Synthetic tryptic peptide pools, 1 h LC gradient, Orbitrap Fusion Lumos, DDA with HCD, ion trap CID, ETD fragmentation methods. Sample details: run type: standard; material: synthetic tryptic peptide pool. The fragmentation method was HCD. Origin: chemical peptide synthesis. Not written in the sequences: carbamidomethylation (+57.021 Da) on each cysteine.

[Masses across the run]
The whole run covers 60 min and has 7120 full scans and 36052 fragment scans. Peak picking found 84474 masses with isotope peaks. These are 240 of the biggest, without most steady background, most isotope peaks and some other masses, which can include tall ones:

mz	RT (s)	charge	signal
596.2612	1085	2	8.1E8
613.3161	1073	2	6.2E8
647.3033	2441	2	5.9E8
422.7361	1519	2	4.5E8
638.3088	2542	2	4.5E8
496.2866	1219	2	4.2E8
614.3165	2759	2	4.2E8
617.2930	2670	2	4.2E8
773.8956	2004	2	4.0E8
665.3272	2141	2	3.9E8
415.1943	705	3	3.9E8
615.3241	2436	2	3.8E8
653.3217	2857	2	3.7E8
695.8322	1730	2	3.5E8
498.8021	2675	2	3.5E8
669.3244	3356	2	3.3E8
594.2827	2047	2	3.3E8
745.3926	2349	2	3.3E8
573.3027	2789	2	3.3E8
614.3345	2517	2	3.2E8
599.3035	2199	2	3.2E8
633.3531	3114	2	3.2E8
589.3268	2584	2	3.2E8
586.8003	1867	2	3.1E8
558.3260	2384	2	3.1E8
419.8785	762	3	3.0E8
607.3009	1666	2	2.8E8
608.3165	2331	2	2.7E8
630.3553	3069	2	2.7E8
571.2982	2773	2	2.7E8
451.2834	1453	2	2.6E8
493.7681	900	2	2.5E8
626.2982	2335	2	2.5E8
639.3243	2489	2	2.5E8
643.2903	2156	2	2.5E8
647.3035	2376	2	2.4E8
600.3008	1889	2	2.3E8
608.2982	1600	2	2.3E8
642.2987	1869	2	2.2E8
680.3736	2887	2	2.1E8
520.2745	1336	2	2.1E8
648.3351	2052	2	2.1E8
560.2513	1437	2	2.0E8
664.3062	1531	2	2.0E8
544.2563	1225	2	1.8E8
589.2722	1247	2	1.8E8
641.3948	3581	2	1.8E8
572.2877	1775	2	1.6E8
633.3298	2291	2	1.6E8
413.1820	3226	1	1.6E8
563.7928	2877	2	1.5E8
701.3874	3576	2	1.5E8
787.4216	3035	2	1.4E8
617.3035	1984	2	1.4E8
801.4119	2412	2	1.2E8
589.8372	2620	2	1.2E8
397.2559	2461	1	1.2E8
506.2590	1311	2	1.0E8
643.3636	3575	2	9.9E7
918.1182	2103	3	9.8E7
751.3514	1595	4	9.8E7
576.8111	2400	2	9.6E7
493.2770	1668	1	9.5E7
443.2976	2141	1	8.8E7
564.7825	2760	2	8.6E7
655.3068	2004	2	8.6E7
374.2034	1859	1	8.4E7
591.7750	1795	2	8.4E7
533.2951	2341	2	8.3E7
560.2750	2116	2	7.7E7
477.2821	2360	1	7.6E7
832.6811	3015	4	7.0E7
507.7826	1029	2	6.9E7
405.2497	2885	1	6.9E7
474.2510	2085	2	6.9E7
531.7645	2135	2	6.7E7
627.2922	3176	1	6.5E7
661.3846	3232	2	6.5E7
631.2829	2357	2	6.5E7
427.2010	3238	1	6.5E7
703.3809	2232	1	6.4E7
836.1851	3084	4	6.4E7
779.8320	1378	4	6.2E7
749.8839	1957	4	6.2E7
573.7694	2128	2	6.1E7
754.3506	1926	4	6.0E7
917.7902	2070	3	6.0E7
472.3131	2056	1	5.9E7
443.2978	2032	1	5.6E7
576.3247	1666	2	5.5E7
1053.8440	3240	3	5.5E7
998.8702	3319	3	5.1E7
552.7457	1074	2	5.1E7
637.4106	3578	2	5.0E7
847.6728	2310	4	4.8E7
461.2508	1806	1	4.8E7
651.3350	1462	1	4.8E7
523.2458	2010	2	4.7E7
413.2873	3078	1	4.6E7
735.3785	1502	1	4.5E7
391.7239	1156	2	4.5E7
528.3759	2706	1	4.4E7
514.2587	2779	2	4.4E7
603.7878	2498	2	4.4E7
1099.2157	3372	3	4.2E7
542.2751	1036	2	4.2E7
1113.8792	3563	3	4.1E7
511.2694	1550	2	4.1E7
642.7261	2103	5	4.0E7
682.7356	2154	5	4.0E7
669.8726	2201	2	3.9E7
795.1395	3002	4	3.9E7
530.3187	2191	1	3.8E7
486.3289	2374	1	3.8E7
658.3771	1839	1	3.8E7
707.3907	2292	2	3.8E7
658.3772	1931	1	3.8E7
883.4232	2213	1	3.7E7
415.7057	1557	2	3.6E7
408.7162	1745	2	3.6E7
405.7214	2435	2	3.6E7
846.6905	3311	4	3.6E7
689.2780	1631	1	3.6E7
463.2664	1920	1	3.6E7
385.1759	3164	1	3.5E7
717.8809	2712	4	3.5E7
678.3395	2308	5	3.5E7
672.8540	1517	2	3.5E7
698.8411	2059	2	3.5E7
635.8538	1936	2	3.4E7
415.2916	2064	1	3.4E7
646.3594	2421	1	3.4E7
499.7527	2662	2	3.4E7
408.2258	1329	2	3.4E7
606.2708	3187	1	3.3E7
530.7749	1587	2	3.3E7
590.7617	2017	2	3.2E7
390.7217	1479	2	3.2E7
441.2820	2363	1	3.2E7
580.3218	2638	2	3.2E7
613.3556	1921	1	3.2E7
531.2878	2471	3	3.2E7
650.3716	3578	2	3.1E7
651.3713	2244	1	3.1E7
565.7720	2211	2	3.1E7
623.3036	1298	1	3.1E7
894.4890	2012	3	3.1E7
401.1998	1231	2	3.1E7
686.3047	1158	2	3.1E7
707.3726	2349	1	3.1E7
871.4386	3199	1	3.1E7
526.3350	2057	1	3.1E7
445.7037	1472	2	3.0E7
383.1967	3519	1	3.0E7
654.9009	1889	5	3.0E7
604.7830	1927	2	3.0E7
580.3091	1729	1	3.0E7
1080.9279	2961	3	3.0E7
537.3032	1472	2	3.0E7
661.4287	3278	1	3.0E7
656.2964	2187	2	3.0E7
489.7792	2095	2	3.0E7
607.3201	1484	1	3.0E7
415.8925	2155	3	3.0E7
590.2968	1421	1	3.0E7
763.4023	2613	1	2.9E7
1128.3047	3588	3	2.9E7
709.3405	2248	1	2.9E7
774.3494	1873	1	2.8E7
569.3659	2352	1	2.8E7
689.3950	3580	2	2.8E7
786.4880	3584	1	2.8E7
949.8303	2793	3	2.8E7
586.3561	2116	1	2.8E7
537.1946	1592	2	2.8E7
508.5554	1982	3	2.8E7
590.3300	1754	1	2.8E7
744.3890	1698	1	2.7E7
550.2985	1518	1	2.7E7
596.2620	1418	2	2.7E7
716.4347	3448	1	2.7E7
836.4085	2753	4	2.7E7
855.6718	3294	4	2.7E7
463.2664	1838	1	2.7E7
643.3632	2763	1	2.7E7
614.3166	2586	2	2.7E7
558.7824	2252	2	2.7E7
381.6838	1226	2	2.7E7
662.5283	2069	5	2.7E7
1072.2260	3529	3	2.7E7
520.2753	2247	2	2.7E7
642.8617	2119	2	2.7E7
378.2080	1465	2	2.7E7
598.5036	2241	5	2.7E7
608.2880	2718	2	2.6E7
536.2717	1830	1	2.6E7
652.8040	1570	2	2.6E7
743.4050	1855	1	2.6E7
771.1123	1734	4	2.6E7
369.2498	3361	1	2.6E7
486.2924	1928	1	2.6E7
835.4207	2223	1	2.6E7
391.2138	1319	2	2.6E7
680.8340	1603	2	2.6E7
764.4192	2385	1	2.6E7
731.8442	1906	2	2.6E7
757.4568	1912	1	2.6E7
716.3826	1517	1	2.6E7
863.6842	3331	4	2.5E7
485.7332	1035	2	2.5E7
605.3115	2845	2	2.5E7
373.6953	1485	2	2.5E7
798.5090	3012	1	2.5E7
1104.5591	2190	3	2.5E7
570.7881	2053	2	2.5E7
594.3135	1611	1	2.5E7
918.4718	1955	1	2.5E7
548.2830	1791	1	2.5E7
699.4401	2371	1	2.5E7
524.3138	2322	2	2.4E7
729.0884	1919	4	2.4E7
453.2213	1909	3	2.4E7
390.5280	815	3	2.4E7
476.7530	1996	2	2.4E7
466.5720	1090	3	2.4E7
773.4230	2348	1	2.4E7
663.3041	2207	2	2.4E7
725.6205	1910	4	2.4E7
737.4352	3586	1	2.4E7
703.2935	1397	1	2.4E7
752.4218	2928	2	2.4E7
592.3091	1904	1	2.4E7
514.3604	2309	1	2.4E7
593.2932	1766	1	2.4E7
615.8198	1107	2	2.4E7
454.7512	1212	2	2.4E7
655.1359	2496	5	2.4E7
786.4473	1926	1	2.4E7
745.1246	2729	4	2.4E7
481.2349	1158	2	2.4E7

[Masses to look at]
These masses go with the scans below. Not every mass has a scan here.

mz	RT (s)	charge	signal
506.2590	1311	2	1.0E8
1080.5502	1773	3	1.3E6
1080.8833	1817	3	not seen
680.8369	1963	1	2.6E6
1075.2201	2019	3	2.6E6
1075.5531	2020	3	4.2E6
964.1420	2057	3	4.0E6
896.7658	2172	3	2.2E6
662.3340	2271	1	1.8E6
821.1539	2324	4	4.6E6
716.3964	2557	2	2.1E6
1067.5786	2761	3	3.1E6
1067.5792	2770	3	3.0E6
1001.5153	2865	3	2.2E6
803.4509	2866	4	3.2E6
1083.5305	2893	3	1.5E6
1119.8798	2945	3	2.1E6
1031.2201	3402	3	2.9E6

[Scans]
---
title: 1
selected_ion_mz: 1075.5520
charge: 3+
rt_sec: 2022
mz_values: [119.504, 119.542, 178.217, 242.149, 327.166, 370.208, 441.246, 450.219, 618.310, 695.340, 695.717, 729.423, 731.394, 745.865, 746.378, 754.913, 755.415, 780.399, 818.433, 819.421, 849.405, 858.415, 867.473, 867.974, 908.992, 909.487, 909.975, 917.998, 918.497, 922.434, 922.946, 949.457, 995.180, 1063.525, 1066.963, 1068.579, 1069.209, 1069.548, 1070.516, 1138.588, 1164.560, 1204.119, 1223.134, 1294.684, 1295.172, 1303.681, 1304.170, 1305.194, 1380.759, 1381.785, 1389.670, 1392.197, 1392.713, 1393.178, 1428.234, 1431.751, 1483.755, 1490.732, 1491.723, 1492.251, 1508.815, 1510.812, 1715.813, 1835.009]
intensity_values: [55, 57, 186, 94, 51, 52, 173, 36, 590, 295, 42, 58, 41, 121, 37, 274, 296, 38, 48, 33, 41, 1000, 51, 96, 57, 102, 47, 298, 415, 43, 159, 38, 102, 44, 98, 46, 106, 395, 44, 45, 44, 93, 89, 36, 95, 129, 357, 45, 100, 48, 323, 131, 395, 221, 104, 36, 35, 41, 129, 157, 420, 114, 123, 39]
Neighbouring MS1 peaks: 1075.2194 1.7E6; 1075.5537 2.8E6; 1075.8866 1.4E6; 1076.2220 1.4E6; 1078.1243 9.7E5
Matched peaks:
* 450.219 = y(4)
* 618.310 = y(6)
* 731.394 = y(7)
* 818.433 = y(8)
* 949.457 = y(9)
* 1164.560 = y(11)
* 1389.670 = y(13)
* 695.340 = y(13)++
* 1490.732 = y(14)
* 745.865 = y(14)++
* 1715.813 = y(16)
* 858.415 = y(16)++
* 922.434 = y(17)++
* 1392.197 = y(25)++
* 1491.723 = y(27)++
* 242.149 = b(2)
* 370.208 = b(3)
* 441.246 = b(4)
* 780.399 = b(7)
* 1380.759 = b(12)
* 1508.815 = b(13)
* 754.913 = b(13)++
* 867.473 = b(15)++
* 1835.009 = b(16)
* 917.998 = b(16)++
* 1303.681 = b(23)++
* 849.405 = y(16)-H2O++
* 908.992 = b(16)-H2O++
* 909.487 = b(16)-NH3++
* 1294.684 = b(23)-H2O++
* 1295.172 = b(23)-NH3++
* 1069.209 = prec-H2O+++
* 1069.548 = prec-NH3+++
* 327.166 = int(PQT)
* 729.423 = int(PKIYVQ)
* 746.378 = y(14)++ isotope
* 755.415 = b(13)++ isotope
* 867.974 = b(15)++ isotope
* 909.975 = b(16)-NH3++ isotope
* 918.497 = b(16)++ isotope
* 922.946 = y(17)++ isotope
* 1304.170 = b(23)++ isotope
* 1381.785 = b(12) isotope
* 1392.713 = y(25)++ isotope
Peptide: LQQAPNQPKIYVQPQTPQSQMSLPASSEK at M+1 (0.75); alternatively LQQAPNQPKIYVQ[Deamidated]PQTPQSQMSLPASSEK (0.10)

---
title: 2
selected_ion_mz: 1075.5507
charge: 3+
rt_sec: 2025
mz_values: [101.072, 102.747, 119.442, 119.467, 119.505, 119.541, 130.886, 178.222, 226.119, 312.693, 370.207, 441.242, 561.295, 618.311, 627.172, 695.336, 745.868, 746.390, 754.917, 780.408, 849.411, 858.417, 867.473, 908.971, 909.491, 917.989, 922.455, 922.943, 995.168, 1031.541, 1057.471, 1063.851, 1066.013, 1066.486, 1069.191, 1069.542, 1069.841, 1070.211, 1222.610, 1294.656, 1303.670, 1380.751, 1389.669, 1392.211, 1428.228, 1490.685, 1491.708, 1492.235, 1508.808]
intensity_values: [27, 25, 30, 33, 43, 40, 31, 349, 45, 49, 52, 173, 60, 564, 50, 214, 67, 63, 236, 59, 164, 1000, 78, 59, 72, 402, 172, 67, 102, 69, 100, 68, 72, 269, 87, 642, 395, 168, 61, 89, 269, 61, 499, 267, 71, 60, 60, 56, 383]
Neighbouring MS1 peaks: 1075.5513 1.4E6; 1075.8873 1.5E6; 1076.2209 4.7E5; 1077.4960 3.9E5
Matched peaks:
* 618.311 = y(6)
* 1389.669 = y(13)
* 695.336 = y(13)++
* 1490.685 = y(14)
* 745.868 = y(14)++
* 858.417 = y(16)++
* 922.455 = y(17)++
* 1222.610 = y(22)++
* 1392.211 = y(25)++
* 1491.708 = y(27)++
* 370.207 = b(3)
* 441.242 = b(4)
* 780.408 = b(7)
* 1380.751 = b(12)
* 1508.808 = b(13)
* 754.917 = b(13)++
* 867.473 = b(15)++
* 917.989 = b(16)++
* 1303.670 = b(23)++
* 849.411 = y(16)-H2O++
* 746.390 = b(13)-NH3++
* 908.971 = b(16)-H2O++
* 909.491 = b(16)-NH3++
* 1294.656 = b(23)-H2O++
* 1069.191 = prec-H2O+++
* 1069.542 = prec-NH3+++
* 226.119 = int(QP)
* 101.072 = imm Q
* 922.943 = y(17)++ isotope
Peptide: LQQAPNQPKIYVQPQTPQSQMSLPASSEK at M+1 (0.90)

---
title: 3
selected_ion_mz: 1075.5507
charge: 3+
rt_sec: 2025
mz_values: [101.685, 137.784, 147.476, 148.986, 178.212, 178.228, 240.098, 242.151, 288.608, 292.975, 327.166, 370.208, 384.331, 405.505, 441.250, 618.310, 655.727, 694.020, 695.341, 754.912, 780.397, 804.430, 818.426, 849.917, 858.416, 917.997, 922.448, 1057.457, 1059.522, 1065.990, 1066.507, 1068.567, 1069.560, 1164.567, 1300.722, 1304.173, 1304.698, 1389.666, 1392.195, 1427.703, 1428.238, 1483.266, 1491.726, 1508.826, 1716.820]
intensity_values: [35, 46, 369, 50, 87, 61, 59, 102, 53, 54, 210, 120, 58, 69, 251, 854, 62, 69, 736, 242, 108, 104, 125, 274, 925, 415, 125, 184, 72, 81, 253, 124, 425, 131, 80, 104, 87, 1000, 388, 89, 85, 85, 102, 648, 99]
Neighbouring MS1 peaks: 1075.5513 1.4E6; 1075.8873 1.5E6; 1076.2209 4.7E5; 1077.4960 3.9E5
Matched peaks:
* 618.310 = y(6)
* 818.426 = y(8)
* 1164.567 = y(11)
* 1389.666 = y(13)
* 695.341 = y(13)++
* 858.416 = y(16)++
* 922.448 = y(17)++
* 1392.195 = y(25)++
* 1427.703 = y(26)++
* 1491.726 = y(27)++
* 242.151 = b(2)
* 370.208 = b(3)
* 441.250 = b(4)
* 780.397 = b(7)
* 1508.826 = b(13)
* 754.912 = b(13)++
* 917.997 = b(16)++
* 1059.522 = y(10)-H2O
* 849.917 = y(16)-NH3++
* 1483.266 = y(27)-NH3++
* 1069.560 = prec-NH3+++
* 327.166 = int(PQT)
Peptide: LQQAPNQPKIYVQPQTPQSQMSLPASSEK at M+1 (0.90)

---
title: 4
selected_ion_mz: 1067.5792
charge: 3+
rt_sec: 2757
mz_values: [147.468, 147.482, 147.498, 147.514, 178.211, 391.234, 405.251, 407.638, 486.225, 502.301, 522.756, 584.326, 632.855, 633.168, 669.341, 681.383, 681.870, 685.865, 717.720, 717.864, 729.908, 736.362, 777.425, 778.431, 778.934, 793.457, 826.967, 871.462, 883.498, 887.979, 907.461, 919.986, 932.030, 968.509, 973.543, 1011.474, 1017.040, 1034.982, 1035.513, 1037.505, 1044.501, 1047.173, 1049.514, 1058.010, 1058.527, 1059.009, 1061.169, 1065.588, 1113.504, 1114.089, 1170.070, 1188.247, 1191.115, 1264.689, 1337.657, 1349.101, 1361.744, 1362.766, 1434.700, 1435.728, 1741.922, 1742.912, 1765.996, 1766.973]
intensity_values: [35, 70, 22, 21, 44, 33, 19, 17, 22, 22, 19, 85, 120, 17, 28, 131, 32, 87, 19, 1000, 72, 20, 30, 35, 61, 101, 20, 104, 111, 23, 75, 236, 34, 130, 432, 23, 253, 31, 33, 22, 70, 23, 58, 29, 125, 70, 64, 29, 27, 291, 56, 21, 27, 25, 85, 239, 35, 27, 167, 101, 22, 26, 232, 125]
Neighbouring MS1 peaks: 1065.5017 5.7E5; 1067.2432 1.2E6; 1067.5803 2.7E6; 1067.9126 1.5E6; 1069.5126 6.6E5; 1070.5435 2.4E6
Matched peaks:
* 1044.501 = y(9)
* 522.756 = y(9)++
* 1337.657 = y(12)
* 669.341 = y(12)++
* 1434.700 = y(13)
* 717.864 = y(13)++
* 1741.922 = y(16)
* 871.462 = y(16)++
* 919.986 = y(17)++
* 968.509 = y(18)++
* 1017.040 = y(19)++
* 1065.588 = y(20)++
* 1114.089 = y(21)++
* 777.425 = b(7)
* 973.543 = b(9)
* 584.326 = b(11)++
* 1264.689 = b(12)
* 632.855 = b(12)++
* 1361.744 = b(13)
* 681.383 = b(13)++
* 729.908 = b(14)++
* 778.431 = b(15)++
* 826.967 = b(16)++
* 1765.996 = b(17)
* 883.498 = b(17)++
* 932.030 = b(18)++
* 685.865 = y(13)-CH4SO++
* 887.979 = y(17)-CH4SO++
* 1435.728 = y(27)-H2O++
* 391.234 = int(PVPP)
* 405.251 = int(PPPL)
* 502.301 = int(PPPPL)
* 778.934 = b(15)++ isotope
* 1362.766 = b(13) isotope
* 1742.912 = y(16) isotope
* 1766.973 = b(17) isotope
Peptide: PLTQLSHPVPPPPPPPLPPPVPCAPPM[Oxidation]LSR at M+1 (0.90)

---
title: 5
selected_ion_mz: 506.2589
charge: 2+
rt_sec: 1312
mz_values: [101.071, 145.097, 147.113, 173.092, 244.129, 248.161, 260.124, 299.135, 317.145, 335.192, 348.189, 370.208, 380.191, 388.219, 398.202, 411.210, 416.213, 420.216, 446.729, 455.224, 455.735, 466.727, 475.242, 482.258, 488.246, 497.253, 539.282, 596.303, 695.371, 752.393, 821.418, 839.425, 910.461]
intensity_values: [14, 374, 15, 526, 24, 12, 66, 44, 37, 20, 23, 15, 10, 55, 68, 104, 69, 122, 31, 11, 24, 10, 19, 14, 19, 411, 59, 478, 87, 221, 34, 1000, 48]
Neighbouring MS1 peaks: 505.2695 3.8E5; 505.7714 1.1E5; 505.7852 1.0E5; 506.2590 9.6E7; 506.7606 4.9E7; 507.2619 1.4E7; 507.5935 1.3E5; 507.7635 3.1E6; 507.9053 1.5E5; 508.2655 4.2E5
Matched peaks: none made
Peptide: no confident match

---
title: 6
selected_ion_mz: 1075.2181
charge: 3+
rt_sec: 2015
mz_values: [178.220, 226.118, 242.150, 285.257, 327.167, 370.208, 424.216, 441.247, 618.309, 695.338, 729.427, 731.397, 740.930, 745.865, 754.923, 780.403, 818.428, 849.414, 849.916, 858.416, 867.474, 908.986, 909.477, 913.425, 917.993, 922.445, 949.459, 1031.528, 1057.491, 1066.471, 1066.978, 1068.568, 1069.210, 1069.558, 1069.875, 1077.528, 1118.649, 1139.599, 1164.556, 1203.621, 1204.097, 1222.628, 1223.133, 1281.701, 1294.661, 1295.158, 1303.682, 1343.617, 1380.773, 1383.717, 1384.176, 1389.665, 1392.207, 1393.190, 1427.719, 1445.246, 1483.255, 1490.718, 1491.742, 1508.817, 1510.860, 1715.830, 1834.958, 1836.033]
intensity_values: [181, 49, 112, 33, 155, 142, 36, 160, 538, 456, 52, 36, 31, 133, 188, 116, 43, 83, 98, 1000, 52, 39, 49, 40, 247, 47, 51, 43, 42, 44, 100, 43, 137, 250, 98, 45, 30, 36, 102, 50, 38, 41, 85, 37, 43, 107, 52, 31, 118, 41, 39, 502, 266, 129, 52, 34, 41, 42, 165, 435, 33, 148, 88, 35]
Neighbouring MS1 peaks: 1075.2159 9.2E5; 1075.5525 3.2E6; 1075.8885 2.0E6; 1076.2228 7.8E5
Matched peaks:
* 618.309 = y(6)
* 731.397 = y(7)
* 818.428 = y(8)
* 949.459 = y(9)
* 1077.528 = y(10)
* 1164.556 = y(11)
* 1389.665 = y(13)
* 695.338 = y(13)++
* 1490.718 = y(14)
* 745.865 = y(14)++
* 1715.830 = y(16)
* 858.416 = y(16)++
* 922.445 = y(17)++
* 1222.628 = y(22)++
* 1392.207 = y(25)++
* 1427.719 = y(26)++
* 1491.742 = y(27)++
* 242.150 = b(2)
* 370.208 = b(3)
* 441.247 = b(4)
* 780.403 = b(7)
* 1118.649 = b(10)
* 1281.701 = b(11)
* 1380.773 = b(12)
* 1508.817 = b(13)
* 754.923 = b(13)++
* 867.474 = b(15)++
* 1834.958 = b(16)
* 917.993 = b(16)++
* 1203.621 = b(21)++
* 1303.682 = b(23)++
* 849.414 = y(16)-H2O++
* 849.916 = y(16)-NH3++
* 913.425 = y(17)-H2O++
* 1383.717 = y(25)-NH3++
* 1483.255 = y(27)-NH3++
* 424.216 = b(4)-NH3
* 908.986 = b(16)-H2O++
* 909.477 = b(16)-NH3++
* 1294.661 = b(23)-H2O++
* 1295.158 = b(23)-NH3++
* 1069.210 = prec-H2O+++
* 1069.558 = prec-NH3+++
* 226.118 = int(QP)
* 327.167 = int(PQT)
* 729.427 = int(PKIYVQ)
* 1069.875 = prec-NH3+++ isotope
* 1223.133 = y(22)++ isotope
Peptide: LQQAPNQPKIYVQPQTPQSQMSLPASSEK (0.99)

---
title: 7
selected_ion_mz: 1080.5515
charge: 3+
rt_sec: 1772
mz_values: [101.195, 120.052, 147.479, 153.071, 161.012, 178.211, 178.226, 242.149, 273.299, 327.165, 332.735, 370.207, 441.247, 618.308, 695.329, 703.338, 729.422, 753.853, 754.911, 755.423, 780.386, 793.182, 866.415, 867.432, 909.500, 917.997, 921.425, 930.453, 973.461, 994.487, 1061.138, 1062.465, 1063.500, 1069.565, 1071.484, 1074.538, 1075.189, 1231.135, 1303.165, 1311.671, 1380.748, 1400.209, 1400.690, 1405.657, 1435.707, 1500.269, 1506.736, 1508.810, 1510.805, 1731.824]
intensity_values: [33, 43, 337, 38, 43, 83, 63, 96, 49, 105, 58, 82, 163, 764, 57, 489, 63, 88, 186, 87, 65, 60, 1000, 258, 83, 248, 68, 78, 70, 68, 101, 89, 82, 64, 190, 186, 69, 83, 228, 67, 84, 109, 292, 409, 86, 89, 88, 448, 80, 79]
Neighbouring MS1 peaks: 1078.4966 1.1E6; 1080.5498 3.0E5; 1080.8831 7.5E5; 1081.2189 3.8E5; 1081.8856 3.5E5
Against scan 6, this peptide measures about 16.00 Da heavier. The peaks in common include that scan's b(3), b(4), b(7), b(12), b(13), b(13)++, b(16)++ and y(6). Shifted by that mass, divided by the ion's charge: that scan's b(23)++ to 1311.671, y(13) to 1405.657, y(13)++ to 703.338, y(14) to 1506.736, y(14)++ to 753.853.
Matched peaks:
* 618.308 = y(6)
* 1405.657 = y(13)
* 703.338 = y(13)++
* 1506.736 = y(14)
* 753.853 = y(14)++
* 1731.824 = y(16)
* 866.415 = y(16)++
* 930.453 = y(17)++
* 1400.209 = y(25)++
* 1435.707 = y(26)++
* 242.149 = b(2)
* 370.207 = b(3)
* 441.247 = b(4)
* 780.386 = b(7)
* 1380.748 = b(12)
* 1508.810 = b(13)
* 754.911 = b(13)++
* 917.997 = b(16)++
* 1311.671 = b(23)++
* 921.425 = y(17)-H2O++
* 909.500 = b(16)-NH3++
* 1303.165 = b(23)-NH3++
* 1074.538 = prec-H2O+++
* 327.165 = int(PQT)
* 729.422 = int(PKIYVQ)
* 755.423 = b(13)++ isotope
* 1400.690 = y(25)++ isotope
Peptide: LQQAPNQPKIYVQPQTPQSQM[Oxidation]SLPASSEK (0.90)

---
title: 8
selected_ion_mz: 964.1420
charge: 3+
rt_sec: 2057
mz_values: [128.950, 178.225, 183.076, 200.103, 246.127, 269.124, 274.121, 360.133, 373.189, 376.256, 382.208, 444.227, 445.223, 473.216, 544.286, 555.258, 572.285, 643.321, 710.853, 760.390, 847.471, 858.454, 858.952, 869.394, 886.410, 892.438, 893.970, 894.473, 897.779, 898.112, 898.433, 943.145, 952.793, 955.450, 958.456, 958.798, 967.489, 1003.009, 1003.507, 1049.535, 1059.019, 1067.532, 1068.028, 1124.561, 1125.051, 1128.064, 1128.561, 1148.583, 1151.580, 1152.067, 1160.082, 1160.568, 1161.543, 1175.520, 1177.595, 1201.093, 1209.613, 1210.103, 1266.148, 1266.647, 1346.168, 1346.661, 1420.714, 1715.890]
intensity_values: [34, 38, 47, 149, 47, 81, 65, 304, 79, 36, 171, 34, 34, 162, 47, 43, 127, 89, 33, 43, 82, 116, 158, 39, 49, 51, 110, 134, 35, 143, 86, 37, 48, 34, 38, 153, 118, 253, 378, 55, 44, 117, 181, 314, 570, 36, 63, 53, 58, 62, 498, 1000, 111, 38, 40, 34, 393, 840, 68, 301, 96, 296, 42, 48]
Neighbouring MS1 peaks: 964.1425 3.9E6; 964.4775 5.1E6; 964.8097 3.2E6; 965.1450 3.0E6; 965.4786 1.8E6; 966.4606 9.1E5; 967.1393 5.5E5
Matched peaks:
* 376.256 = y(3)
* 847.471 = y(7)
* 1049.535 = y(9)
* 1148.583 = y(10)
* 1420.714 = y(13)
* 710.853 = y(13)++
* 760.390 = y(14)++
* 1715.890 = y(16)
* 858.454 = y(16)++
* 893.970 = y(17)++
* 967.489 = y(18)++
* 1003.009 = y(19)++
* 1067.532 = y(20)++
* 1124.561 = y(21)++
* 1160.082 = y(22)++
* 1209.613 = y(23)++
* 1266.148 = y(24)++
* 1346.168 = y(25)++
* 897.779 = y(25)+++
* 200.103 = b(2)
* 360.133 = b(3)
* 473.216 = b(4)
* 572.285 = b(5)
* 643.321 = b(6)
* 886.410 = b(8)
* 1175.520 = b(11)
* 1059.019 = y(20)-NH3++
* 1128.064 = y(22)-CH4SO++
* 1151.580 = y(22)-NH3++
* 1177.595 = y(23)-CH4SO++
* 1201.093 = y(23)-NH3++
* 183.076 = b(2)-NH3
* 555.258 = b(5)-NH3
* 869.394 = b(8)-NH3
* 445.223 = a(4)
* 544.286 = a(5)
* 958.456 = prec-NH3+++
* 246.127 = int(CI-CO)
* 274.121 = int(CI)
* 373.189 = int(CIV)
* 444.227 = int(CIVA)
* 858.952 = y(16)++ isotope
* 894.473 = y(17)++ isotope
* 1003.507 = y(19)++ isotope
* 1068.028 = y(20)++ isotope
* 1125.051 = y(21)++ isotope
* 1128.561 = y(22)-CH4SO++ isotope
* 1152.067 = y(22)-NH3++ isotope
* 1160.568 = y(22)++ isotope
* 1210.103 = y(23)++ isotope
* 1346.661 = y(25)++ isotope
Peptide: AQCIVANEAM[Oxidation]APVVNSAVSDCPTLKTK (0.99)

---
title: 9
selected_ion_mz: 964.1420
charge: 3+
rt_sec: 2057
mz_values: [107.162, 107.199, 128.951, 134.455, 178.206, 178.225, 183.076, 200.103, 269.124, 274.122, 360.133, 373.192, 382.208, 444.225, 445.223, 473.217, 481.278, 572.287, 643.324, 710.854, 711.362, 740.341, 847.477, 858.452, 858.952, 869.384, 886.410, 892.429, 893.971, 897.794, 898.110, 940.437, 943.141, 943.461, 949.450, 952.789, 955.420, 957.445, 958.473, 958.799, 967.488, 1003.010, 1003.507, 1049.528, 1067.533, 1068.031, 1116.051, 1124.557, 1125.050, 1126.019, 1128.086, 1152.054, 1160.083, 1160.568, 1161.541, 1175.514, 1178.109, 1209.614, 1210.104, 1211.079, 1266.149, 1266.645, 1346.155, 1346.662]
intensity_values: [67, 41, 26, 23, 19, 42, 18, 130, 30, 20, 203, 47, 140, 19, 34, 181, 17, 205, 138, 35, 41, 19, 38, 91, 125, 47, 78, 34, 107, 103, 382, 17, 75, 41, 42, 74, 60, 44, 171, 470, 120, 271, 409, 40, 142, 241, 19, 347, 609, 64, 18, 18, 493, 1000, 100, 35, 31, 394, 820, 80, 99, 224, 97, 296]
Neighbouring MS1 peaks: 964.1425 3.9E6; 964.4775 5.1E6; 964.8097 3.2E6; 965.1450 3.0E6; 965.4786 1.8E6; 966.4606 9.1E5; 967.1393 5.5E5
Same precursor as scan 8 and at about the same time. Shared peaks include scan 8's y(18)++, y(19)++, y(20)++, y(21)++, y(22)++, y(23)++, y(24)++ and y(25)++.
Matched peaks:
* 847.477 = y(7)
* 1049.528 = y(9)
* 710.854 = y(13)++
* 858.452 = y(16)++
* 893.971 = y(17)++
* 967.488 = y(18)++
* 1003.010 = y(19)++
* 1067.533 = y(20)++
* 1124.557 = y(21)++
* 1160.083 = y(22)++
* 1209.614 = y(23)++
* 1266.149 = y(24)++
* 1346.155 = y(25)++
* 200.103 = b(2)
* 360.133 = b(3)
* 473.217 = b(4)
* 572.287 = b(5)
* 643.324 = b(6)
* 886.410 = b(8)
* 957.445 = b(9)
* 1175.514 = b(11)
* 1116.051 = y(21)-NH3++
* 183.076 = b(2)-NH3
* 740.341 = b(7)-NH3
* 869.384 = b(8)-NH3
* 445.223 = a(4)
* 958.473 = prec-NH3+++
* 373.192 = int(CIV)
* 444.225 = int(CIVA)
* 711.362 = y(13)++ isotope
* 858.952 = y(16)++ isotope
* 958.799 = prec-NH3+++ isotope
* 1003.507 = y(19)++ isotope
* 1068.031 = y(20)++ isotope
* 1125.050 = y(21)++ isotope
* 1160.568 = y(22)++ isotope
* 1210.104 = y(23)++ isotope
* 1266.645 = y(24)++ isotope
* 1346.662 = y(25)++ isotope
Peptide: AQCIVANEAM[Oxidation]APVVNSAVSDCPTLKTK (0.99)

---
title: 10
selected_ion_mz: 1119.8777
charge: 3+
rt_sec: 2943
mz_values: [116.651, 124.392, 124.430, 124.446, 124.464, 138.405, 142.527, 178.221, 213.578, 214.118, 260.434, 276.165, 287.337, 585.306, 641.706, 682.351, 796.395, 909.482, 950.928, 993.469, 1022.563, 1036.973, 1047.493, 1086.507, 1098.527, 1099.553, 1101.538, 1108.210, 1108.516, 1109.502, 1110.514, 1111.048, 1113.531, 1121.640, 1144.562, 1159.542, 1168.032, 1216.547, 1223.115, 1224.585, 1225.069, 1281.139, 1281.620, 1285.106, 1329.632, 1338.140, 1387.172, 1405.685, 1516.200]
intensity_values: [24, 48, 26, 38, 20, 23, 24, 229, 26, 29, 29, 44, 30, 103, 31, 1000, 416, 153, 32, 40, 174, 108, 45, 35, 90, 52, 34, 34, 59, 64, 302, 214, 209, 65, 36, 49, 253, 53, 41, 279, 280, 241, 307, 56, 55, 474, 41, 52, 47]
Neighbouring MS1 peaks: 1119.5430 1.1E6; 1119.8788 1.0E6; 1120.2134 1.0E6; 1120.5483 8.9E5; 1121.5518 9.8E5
Matched peaks:
* 276.165 = y(2)
* 585.306 = y(5)
* 682.351 = y(6)
* 796.395 = y(7)
* 909.482 = y(8)
* 1022.563 = y(9)
* 1121.640 = y(10)
* 1285.106 = y(22)++
* 1405.685 = y(24)++
* 214.118 = b(2)
* 993.469 = b(17)++
* 1036.973 = b(18)++
* 1168.032 = b(20)++
* 1224.585 = b(21)++
* 1281.139 = b(22)++
* 1338.140 = b(23)++
* 1109.502 = b(19)-H2O++
* 1159.542 = b(20)-NH3++
* 1329.632 = b(23)-NH3++
* 1113.531 = prec-H2O+++
* 1225.069 = b(21)++ isotope
* 1281.620 = b(22)++ isotope
Peptide: VNLGYLQDEMNDHQNTLSYVLINPPPDTR at M+1 (0.90)

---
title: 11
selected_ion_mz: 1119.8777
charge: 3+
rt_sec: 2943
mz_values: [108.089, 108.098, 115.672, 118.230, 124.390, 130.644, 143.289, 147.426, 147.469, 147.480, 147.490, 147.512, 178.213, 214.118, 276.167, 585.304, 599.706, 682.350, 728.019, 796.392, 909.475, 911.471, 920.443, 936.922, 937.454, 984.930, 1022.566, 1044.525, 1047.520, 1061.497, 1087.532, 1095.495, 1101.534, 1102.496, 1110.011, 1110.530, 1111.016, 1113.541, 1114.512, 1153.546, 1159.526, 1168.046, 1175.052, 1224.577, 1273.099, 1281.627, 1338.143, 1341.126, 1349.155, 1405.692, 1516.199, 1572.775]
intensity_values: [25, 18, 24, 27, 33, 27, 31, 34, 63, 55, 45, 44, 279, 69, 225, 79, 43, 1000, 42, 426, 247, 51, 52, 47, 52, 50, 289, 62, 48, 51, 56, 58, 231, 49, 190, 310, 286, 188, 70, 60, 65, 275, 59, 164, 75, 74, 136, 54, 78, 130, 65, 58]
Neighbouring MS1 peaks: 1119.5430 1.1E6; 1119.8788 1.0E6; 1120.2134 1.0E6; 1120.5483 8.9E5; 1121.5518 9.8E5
Matched peaks:
* 276.167 = y(2)
* 585.304 = y(5)
* 682.350 = y(6)
* 796.392 = y(7)
* 909.475 = y(8)
* 1022.566 = y(9)
* 1349.155 = y(23)++
* 1405.692 = y(24)++
* 214.118 = b(2)
* 936.922 = b(16)++
* 1168.046 = b(20)++
* 1224.577 = b(21)++
* 1338.143 = b(23)++
* 984.930 = b(17)-NH3++
* 1110.011 = b(19)-NH3++
* 1159.526 = b(20)-NH3++
* 1113.541 = prec-H2O+++
* 1110.530 = b(19)-NH3++ isotope
* 1111.016 = b(19)-NH3++ 2nd isotope
Peptide: VNLGYLQDEMNDHQNTLSYVLINPPPDTR at M+1 (0.90)

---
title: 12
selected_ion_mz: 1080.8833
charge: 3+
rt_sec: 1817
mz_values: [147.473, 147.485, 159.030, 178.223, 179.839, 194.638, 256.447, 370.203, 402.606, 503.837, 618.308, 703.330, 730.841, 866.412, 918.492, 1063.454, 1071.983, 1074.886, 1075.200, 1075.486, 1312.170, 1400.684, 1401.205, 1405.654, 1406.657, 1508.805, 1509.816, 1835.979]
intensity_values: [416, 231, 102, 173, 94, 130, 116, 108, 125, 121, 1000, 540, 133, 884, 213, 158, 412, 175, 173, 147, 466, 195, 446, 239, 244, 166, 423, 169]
Matched peaks:
* 618.308 = y(6)
* 1405.654 = y(13)
* 703.330 = y(13)++
* 866.412 = y(16)++
* 1400.684 = y(25)++
* 370.203 = b(3)
* 1509.816 = b(13)
* 1835.979 = b(16)
* 918.492 = b(16)++
* 1312.170 = b(23)++
* 1075.486 = y(10)-H2O
* 1074.886 = prec-H2O+++
* 1075.200 = prec-NH3+++
* 1401.205 = y(25)++ isotope
* 1406.657 = y(13) isotope
Peptide: LQQAPNQPKIYVQ[Deamidated]PQTPQSQM[Oxidation]SLPASSEK (0.25); alternatively LQQAPN[Deamidated]QPKIYVQPQTPQSQM[Oxidation]SLPASSEK (0.15); alternatively LQQAPNQ[Deamidated]PKIYVQPQTPQSQM[Oxidation]SLPASSEK (0.10)

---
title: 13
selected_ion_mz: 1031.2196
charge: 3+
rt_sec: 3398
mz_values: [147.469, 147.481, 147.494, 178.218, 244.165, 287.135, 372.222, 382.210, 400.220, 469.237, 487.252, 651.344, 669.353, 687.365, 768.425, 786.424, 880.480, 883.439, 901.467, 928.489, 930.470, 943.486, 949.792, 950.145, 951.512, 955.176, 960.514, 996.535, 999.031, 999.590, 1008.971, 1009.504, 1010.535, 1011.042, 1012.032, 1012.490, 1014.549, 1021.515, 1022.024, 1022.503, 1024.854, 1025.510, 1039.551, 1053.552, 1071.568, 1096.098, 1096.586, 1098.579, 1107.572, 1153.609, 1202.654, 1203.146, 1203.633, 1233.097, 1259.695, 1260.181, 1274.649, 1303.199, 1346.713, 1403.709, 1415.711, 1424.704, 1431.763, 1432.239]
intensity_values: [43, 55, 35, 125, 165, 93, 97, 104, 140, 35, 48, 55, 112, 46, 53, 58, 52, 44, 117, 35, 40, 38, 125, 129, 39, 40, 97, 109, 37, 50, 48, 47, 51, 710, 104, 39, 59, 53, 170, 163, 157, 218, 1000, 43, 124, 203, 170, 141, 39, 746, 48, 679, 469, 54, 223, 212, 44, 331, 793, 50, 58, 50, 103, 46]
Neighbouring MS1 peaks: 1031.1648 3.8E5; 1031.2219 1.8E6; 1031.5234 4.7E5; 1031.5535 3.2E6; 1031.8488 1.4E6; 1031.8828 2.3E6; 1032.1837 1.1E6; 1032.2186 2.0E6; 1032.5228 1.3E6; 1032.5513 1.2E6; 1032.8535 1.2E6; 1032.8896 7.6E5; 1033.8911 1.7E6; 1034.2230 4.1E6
Matched peaks:
* 244.165 = y(2)
* 880.480 = y(8)
* 951.512 = y(9)
* 1098.579 = y(10)
* 1011.042 = y(18)++
* 1039.551 = y(19)++
* 1096.098 = y(20)++
* 1153.609 = y(21)++
* 1203.146 = y(22)++
* 1259.695 = y(23)++
* 1303.199 = y(24)++
* 1346.713 = y(25)++
* 1431.763 = y(27)++
* 287.135 = b(4)
* 400.220 = b(5)
* 487.252 = b(6)
* 687.365 = b(8)
* 786.424 = b(9)
* 901.467 = b(10)
* 1014.549 = b(11)
* 1071.568 = b(12)
* 382.210 = b(5)-H2O
* 469.237 = b(6)-H2O
* 669.353 = b(8)-H2O
* 768.425 = b(9)-H2O
* 883.439 = b(10)-H2O
* 996.535 = b(11)-H2O
* 1053.552 = b(12)-H2O
* 372.222 = a(5)
* 1096.586 = y(20)++ isotope
* 1203.633 = y(22)++ isotope
* 1260.181 = y(23)++ isotope
Peptide: SAAGLSSLVDLGPPLMEKQVFAYSTATIPK (0.90)

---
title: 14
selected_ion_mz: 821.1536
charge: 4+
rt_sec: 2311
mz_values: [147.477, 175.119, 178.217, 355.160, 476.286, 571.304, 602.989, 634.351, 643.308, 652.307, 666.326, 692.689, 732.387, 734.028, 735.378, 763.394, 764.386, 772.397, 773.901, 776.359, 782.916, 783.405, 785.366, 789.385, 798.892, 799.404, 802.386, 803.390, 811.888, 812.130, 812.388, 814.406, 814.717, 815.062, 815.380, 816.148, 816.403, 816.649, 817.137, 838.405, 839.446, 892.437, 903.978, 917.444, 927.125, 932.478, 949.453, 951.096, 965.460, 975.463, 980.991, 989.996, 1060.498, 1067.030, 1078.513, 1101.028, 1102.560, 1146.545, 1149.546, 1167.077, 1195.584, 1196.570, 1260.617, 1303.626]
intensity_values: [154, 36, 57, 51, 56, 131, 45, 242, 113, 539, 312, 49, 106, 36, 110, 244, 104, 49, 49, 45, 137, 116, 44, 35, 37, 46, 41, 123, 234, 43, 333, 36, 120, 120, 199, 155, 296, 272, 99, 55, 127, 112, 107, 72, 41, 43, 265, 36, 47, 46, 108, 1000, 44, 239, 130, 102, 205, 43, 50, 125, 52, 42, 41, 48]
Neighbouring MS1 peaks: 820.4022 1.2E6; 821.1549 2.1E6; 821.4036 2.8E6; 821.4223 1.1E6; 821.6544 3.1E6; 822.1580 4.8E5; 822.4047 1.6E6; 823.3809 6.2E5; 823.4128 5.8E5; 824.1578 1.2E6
Matched peaks:
* 175.119 = y(1)
* 476.286 = y(4)
* 634.351 = y(6)
* 763.394 = y(7)
* 892.437 = y(8)
* 949.453 = y(9)
* 1078.513 = y(10)
* 1149.546 = y(11)
* 1303.626 = y(13)
* 652.307 = y(13)++
* 571.304 = b(9)++
* 732.387 = b(12)++
* 782.916 = b(13)++
* 839.446 = b(14)++
* 903.978 = b(15)++
* 602.989 = b(15)+++
* 932.478 = b(16)++
* 989.996 = b(17)++
* 692.689 = b(18)+++
* 1067.030 = b(19)++
* 1102.560 = b(20)++
* 735.378 = b(20)+++
* 1167.077 = b(21)++
* 1195.584 = b(22)++
* 1060.498 = y(10)-H2O
* 643.308 = y(13)-H2O++
* 965.460 = y(19)-NH3++
* 1196.570 = y(23)-H2O++
* 773.901 = b(13)-H2O++
* 980.991 = b(17)-H2O++
* 816.649 = prec-H2O++++
* 355.160 = int(PGAE)
* 764.386 = y(7) isotope
* 783.405 = b(13)++ isotope
Peptide: HYLSEELRLPPQTLEGDPGAEGEEGTTTVR (0.99)

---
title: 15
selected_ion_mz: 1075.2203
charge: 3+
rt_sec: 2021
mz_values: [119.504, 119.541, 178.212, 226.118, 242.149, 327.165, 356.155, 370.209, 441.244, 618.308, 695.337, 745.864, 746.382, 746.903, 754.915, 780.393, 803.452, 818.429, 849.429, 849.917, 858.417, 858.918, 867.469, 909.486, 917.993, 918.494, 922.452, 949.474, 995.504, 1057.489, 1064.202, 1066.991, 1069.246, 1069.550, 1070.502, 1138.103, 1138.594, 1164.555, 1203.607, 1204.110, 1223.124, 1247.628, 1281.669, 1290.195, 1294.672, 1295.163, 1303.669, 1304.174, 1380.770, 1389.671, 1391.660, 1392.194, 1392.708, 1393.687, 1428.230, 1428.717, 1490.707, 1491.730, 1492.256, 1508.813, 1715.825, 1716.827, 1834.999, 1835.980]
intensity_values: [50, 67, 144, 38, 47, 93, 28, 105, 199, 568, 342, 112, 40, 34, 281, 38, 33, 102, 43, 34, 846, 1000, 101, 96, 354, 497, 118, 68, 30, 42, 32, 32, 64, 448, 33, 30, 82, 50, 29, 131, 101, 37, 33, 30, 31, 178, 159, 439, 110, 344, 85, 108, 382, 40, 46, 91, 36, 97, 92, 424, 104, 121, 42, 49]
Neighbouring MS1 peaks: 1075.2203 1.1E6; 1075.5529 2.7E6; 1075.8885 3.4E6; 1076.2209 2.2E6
Same precursor as scan 6 and at about the same time. Recurring here: that scan's y(13)++, y(14), y(14)++, y(16), y(16)++, y(17)++, y(25)++ and y(27)++.
Matched peaks:
* 618.308 = y(6)
* 818.429 = y(8)
* 949.474 = y(9)
* 1164.555 = y(11)
* 1389.671 = y(13)
* 695.337 = y(13)++
* 1490.707 = y(14)
* 745.864 = y(14)++
* 1715.825 = y(16)
* 858.417 = y(16)++
* 922.452 = y(17)++
* 1392.194 = y(25)++
* 1491.730 = y(27)++
* 242.149 = b(2)
* 370.209 = b(3)
* 441.244 = b(4)
* 780.393 = b(7)
* 1281.669 = b(11)
* 1380.770 = b(12)
* 1508.813 = b(13)
* 754.915 = b(13)++
* 803.452 = b(14)++
* 867.469 = b(15)++
* 1834.999 = b(16)
* 917.993 = b(16)++
* 1138.103 = b(20)++
* 1203.607 = b(21)++
* 1303.669 = b(23)++
* 849.429 = y(16)-H2O++
* 849.917 = y(16)-NH3++
* 746.382 = b(13)-NH3++
* 909.486 = b(16)-NH3++
* 1294.672 = b(23)-H2O++
* 1295.163 = b(23)-NH3++
* 1069.246 = prec-H2O+++
* 1069.550 = prec-NH3+++
* 226.118 = int(QP)
* 327.165 = int(PQT)
* 858.918 = y(16)++ isotope
* 918.494 = b(16)++ isotope
* 1304.174 = b(23)++ isotope
* 1492.256 = y(27)++ isotope
* 1716.827 = y(16) isotope
* 1835.980 = b(16) isotope
Peptide: LQQAPNQPKIYVQPQTPQSQMSLPASSEK (0.99)

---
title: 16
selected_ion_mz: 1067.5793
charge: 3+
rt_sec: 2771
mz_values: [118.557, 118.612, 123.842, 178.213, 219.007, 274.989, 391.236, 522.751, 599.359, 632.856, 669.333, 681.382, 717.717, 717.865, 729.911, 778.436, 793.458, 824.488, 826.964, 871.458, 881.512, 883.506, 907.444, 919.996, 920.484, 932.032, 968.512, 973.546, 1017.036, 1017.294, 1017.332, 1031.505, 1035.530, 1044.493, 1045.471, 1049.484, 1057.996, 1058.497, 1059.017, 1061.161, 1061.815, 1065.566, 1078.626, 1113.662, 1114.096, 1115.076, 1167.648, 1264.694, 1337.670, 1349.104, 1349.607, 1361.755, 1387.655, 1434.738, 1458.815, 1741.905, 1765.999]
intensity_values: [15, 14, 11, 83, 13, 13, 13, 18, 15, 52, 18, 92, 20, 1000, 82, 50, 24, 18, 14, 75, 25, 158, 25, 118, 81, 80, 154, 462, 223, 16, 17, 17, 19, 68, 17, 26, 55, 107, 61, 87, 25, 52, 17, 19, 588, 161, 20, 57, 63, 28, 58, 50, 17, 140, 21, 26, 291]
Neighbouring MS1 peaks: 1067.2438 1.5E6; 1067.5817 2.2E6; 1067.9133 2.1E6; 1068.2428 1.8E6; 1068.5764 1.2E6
Matched peaks:
* 1044.493 = y(9)
* 522.751 = y(9)++
* 1337.670 = y(12)
* 669.333 = y(12)++
* 1434.738 = y(13)
* 717.865 = y(13)++
* 1741.905 = y(16)
* 871.458 = y(16)++
* 919.996 = y(17)++
* 968.512 = y(18)++
* 1017.036 = y(19)++
* 1065.566 = y(20)++
* 1114.096 = y(21)++
* 973.546 = b(9)
* 1167.648 = b(11)
* 1264.694 = b(12)
* 632.856 = b(12)++
* 1361.755 = b(13)
* 681.382 = b(13)++
* 1458.815 = b(14)
* 729.911 = b(14)++
* 778.436 = b(15)++
* 826.964 = b(16)++
* 1765.999 = b(17)
* 883.506 = b(17)++
* 932.032 = b(18)++
* 1078.626 = b(21)++
* 391.236 = int(PVPP)
* 599.359 = int(PPPPPL)
* 920.484 = y(17)++ isotope
Peptide: PLTQLSHPVPPPPPPPLPPPVPCAPPM[Oxidation]LSR at M+1 (0.90)

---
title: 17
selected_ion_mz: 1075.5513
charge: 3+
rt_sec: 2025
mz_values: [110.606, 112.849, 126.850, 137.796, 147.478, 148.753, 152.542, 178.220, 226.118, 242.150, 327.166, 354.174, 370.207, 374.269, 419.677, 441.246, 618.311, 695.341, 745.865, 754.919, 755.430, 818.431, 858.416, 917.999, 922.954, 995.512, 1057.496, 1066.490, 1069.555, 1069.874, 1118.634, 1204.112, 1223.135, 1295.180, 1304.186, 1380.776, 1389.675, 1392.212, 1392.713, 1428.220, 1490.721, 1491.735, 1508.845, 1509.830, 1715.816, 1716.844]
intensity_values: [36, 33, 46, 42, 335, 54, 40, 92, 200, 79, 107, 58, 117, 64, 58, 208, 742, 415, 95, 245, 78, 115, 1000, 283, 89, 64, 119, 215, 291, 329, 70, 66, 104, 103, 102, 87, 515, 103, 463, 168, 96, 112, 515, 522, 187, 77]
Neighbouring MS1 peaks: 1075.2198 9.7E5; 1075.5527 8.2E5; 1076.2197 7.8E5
Matched peaks:
* 618.311 = y(6)
* 818.431 = y(8)
* 1389.675 = y(13)
* 695.341 = y(13)++
* 1490.721 = y(14)
* 745.865 = y(14)++
* 1715.816 = y(16)
* 858.416 = y(16)++
* 1392.212 = y(25)++
* 1491.735 = y(27)++
* 242.150 = b(2)
* 370.207 = b(3)
* 441.246 = b(4)
* 1118.634 = b(10)
* 1380.776 = b(12)
* 1508.845 = b(13)
* 754.919 = b(13)++
* 917.999 = b(16)++
* 1295.180 = b(23)-NH3++
* 1069.555 = prec-NH3+++
* 226.118 = int(QP)
* 327.166 = int(PQT)
* 354.174 = int(QPQ)
* 755.430 = b(13)++ isotope
* 1069.874 = prec-NH3+++ isotope
* 1392.713 = y(25)++ isotope
* 1509.830 = b(13) isotope
* 1716.844 = y(16) isotope
Peptide: LQQAPNQPKIYVQPQTPQSQMSLPASSEK at M+1 (0.80); alternatively LQQAPNQPKIYVQ[Deamidated]PQTPQSQMSLPASSEK (0.10)

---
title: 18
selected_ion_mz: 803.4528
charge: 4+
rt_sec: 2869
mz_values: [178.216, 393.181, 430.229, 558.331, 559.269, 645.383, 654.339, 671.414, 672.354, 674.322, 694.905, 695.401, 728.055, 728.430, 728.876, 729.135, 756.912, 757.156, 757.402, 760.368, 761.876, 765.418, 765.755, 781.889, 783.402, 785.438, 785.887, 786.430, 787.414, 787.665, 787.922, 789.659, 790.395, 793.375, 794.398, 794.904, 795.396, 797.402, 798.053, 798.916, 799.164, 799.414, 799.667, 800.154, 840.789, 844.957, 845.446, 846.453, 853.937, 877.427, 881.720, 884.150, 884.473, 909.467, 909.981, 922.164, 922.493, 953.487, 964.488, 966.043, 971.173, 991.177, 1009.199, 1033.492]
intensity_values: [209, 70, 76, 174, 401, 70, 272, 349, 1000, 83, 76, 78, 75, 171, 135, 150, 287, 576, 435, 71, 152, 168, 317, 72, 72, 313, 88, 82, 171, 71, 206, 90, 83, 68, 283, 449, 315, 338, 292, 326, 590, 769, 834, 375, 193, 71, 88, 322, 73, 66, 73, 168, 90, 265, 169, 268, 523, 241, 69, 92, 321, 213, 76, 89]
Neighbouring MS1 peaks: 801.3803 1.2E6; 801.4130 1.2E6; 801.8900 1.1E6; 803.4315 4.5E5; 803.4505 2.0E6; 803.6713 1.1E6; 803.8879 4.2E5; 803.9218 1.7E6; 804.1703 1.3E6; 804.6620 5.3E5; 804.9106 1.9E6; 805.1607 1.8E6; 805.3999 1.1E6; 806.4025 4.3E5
Matched peaks: none made
Peptide: unassigned

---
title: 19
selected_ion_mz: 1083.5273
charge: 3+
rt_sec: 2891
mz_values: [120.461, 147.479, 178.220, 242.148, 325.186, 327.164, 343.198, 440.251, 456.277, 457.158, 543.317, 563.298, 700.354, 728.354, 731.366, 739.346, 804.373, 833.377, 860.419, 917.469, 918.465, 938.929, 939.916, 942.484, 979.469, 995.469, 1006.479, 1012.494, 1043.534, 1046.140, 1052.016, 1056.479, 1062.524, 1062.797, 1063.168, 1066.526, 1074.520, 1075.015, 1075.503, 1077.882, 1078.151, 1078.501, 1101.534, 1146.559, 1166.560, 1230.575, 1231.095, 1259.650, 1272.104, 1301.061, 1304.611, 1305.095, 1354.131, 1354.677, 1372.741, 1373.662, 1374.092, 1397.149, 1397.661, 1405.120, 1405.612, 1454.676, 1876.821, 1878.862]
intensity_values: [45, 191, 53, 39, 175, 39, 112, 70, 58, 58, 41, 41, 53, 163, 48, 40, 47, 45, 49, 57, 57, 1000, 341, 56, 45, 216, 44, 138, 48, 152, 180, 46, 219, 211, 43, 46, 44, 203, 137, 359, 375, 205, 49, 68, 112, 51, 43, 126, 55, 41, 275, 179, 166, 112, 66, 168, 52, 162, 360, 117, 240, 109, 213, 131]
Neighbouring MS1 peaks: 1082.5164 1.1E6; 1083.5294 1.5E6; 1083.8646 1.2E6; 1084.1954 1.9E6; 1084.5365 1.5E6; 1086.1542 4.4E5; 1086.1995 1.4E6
Matched peaks:
* 563.298 = y(5)
* 700.354 = y(6)
* 942.484 = y(8)
* 1876.821 = y(16)
* 938.929 = y(16)++
* 995.469 = y(17)++
* 1052.016 = y(18)++
* 1101.534 = y(19)++
* 1230.575 = y(21)++
* 1397.149 = y(24)++
* 343.198 = b(3)
* 456.277 = b(4)
* 543.317 = b(5)
* 918.465 = b(8)
* 1146.559 = b(10)
* 1259.650 = b(11)
* 1372.741 = b(12)
* 325.186 = b(3)-H2O
* 1354.677 = b(12)-H2O
* 1077.882 = prec-NH3+++
* 457.158 = int(PDED)
* 1231.095 = y(21)++ isotope
* 1397.661 = y(24)++ isotope
Peptide: LTQLSVM[Oxidation]EEVLIPDEDYSLDEIHTEVSK (0.90)

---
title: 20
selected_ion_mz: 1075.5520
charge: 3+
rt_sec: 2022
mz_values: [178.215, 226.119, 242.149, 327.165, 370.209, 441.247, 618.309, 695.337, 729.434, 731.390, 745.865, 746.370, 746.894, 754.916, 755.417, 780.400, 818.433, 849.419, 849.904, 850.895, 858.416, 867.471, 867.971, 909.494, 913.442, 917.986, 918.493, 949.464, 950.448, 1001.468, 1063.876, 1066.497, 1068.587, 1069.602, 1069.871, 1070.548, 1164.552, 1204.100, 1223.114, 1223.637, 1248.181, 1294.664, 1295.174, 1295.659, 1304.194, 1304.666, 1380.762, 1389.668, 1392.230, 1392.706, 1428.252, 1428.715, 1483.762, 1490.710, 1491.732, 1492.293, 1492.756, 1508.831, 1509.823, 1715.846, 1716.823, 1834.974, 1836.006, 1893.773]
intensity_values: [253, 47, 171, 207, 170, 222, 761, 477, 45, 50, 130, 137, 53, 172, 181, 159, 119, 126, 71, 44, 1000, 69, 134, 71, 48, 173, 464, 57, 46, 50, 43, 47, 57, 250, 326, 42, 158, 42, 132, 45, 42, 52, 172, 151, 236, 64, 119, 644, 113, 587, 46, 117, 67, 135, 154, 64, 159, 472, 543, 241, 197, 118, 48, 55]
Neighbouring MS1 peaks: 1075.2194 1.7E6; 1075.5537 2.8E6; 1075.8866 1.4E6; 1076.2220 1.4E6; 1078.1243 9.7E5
Matched peaks:
* 618.309 = y(6)
* 731.390 = y(7)
* 818.433 = y(8)
* 949.464 = y(9)
* 1164.552 = y(11)
* 1389.668 = y(13)
* 695.337 = y(13)++
* 1490.710 = y(14)
* 745.865 = y(14)++
* 1715.846 = y(16)
* 858.416 = y(16)++
* 1491.732 = y(27)++
* 242.149 = b(2)
* 370.209 = b(3)
* 441.247 = b(4)
* 780.400 = b(7)
* 1380.762 = b(12)
* 1508.831 = b(13)
* 754.916 = b(13)++
* 867.471 = b(15)++
* 1834.974 = b(16)
* 917.986 = b(16)++
* 849.419 = y(16)-H2O++
* 849.904 = y(16)-NH3++
* 913.442 = y(17)-H2O++
* 909.494 = b(16)-NH3++
* 1294.664 = b(23)-H2O++
* 1295.174 = b(23)-NH3++
* 226.119 = int(QP)
* 327.165 = int(PQT)
* 729.434 = int(PKIYVQ)
* 746.370 = y(14)++ isotope
* 755.417 = b(13)++ isotope
* 867.971 = b(15)++ isotope
* 918.493 = b(16)++ isotope
* 1295.659 = b(23)-NH3++ isotope
* 1509.823 = b(13) isotope
* 1716.823 = y(16) isotope
* 1836.006 = b(16) isotope
Peptide: LQQAPNQPKIYVQPQTPQSQMSLPASSEK at M+1 (0.55); alternatively LQQAPNQPKIYVQ[Deamidated]PQTPQSQMSLPASSEK (0.30)

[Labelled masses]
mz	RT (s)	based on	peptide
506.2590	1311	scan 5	no label
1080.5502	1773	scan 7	LQQAPNQPKIYVQPQTPQSQM[Oxidation]SLPASSEK
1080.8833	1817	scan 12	LQQAPNQPKIYVQ[Deamidated]PQTPQSQM[Oxidation]SLPASSEK (only a guess)
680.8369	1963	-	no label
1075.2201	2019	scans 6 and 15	LQQAPNQPKIYVQPQTPQSQMSLPASSEK
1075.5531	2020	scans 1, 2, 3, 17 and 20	LQQAPNQPKIYVQPQTPQSQMSLPASSEK at M+1
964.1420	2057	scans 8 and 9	AQCIVANEAM[Oxidation]APVVNSAVSDCPTLKTK
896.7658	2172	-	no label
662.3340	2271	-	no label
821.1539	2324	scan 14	HYLSEELRLPPQTLEGDPGAEGEEGTTTVR
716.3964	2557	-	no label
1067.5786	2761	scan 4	PLTQLSHPVPPPPPPPLPPPVPCAPPM[Oxidation]LSR at M+1
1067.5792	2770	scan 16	PLTQLSHPVPPPPPPPLPPPVPCAPPM[Oxidation]LSR at M+1
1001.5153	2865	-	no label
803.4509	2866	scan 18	no label
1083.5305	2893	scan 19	LTQLSVM[Oxidation]EEVLIPDEDYSLDEIHTEVSK
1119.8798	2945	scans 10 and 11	VNLGYLQDEMNDHQNTLSYVLINPPPDTR at M+1
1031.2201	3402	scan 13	SAAGLSSLVDLGPPLMEKQVFAYSTATIPK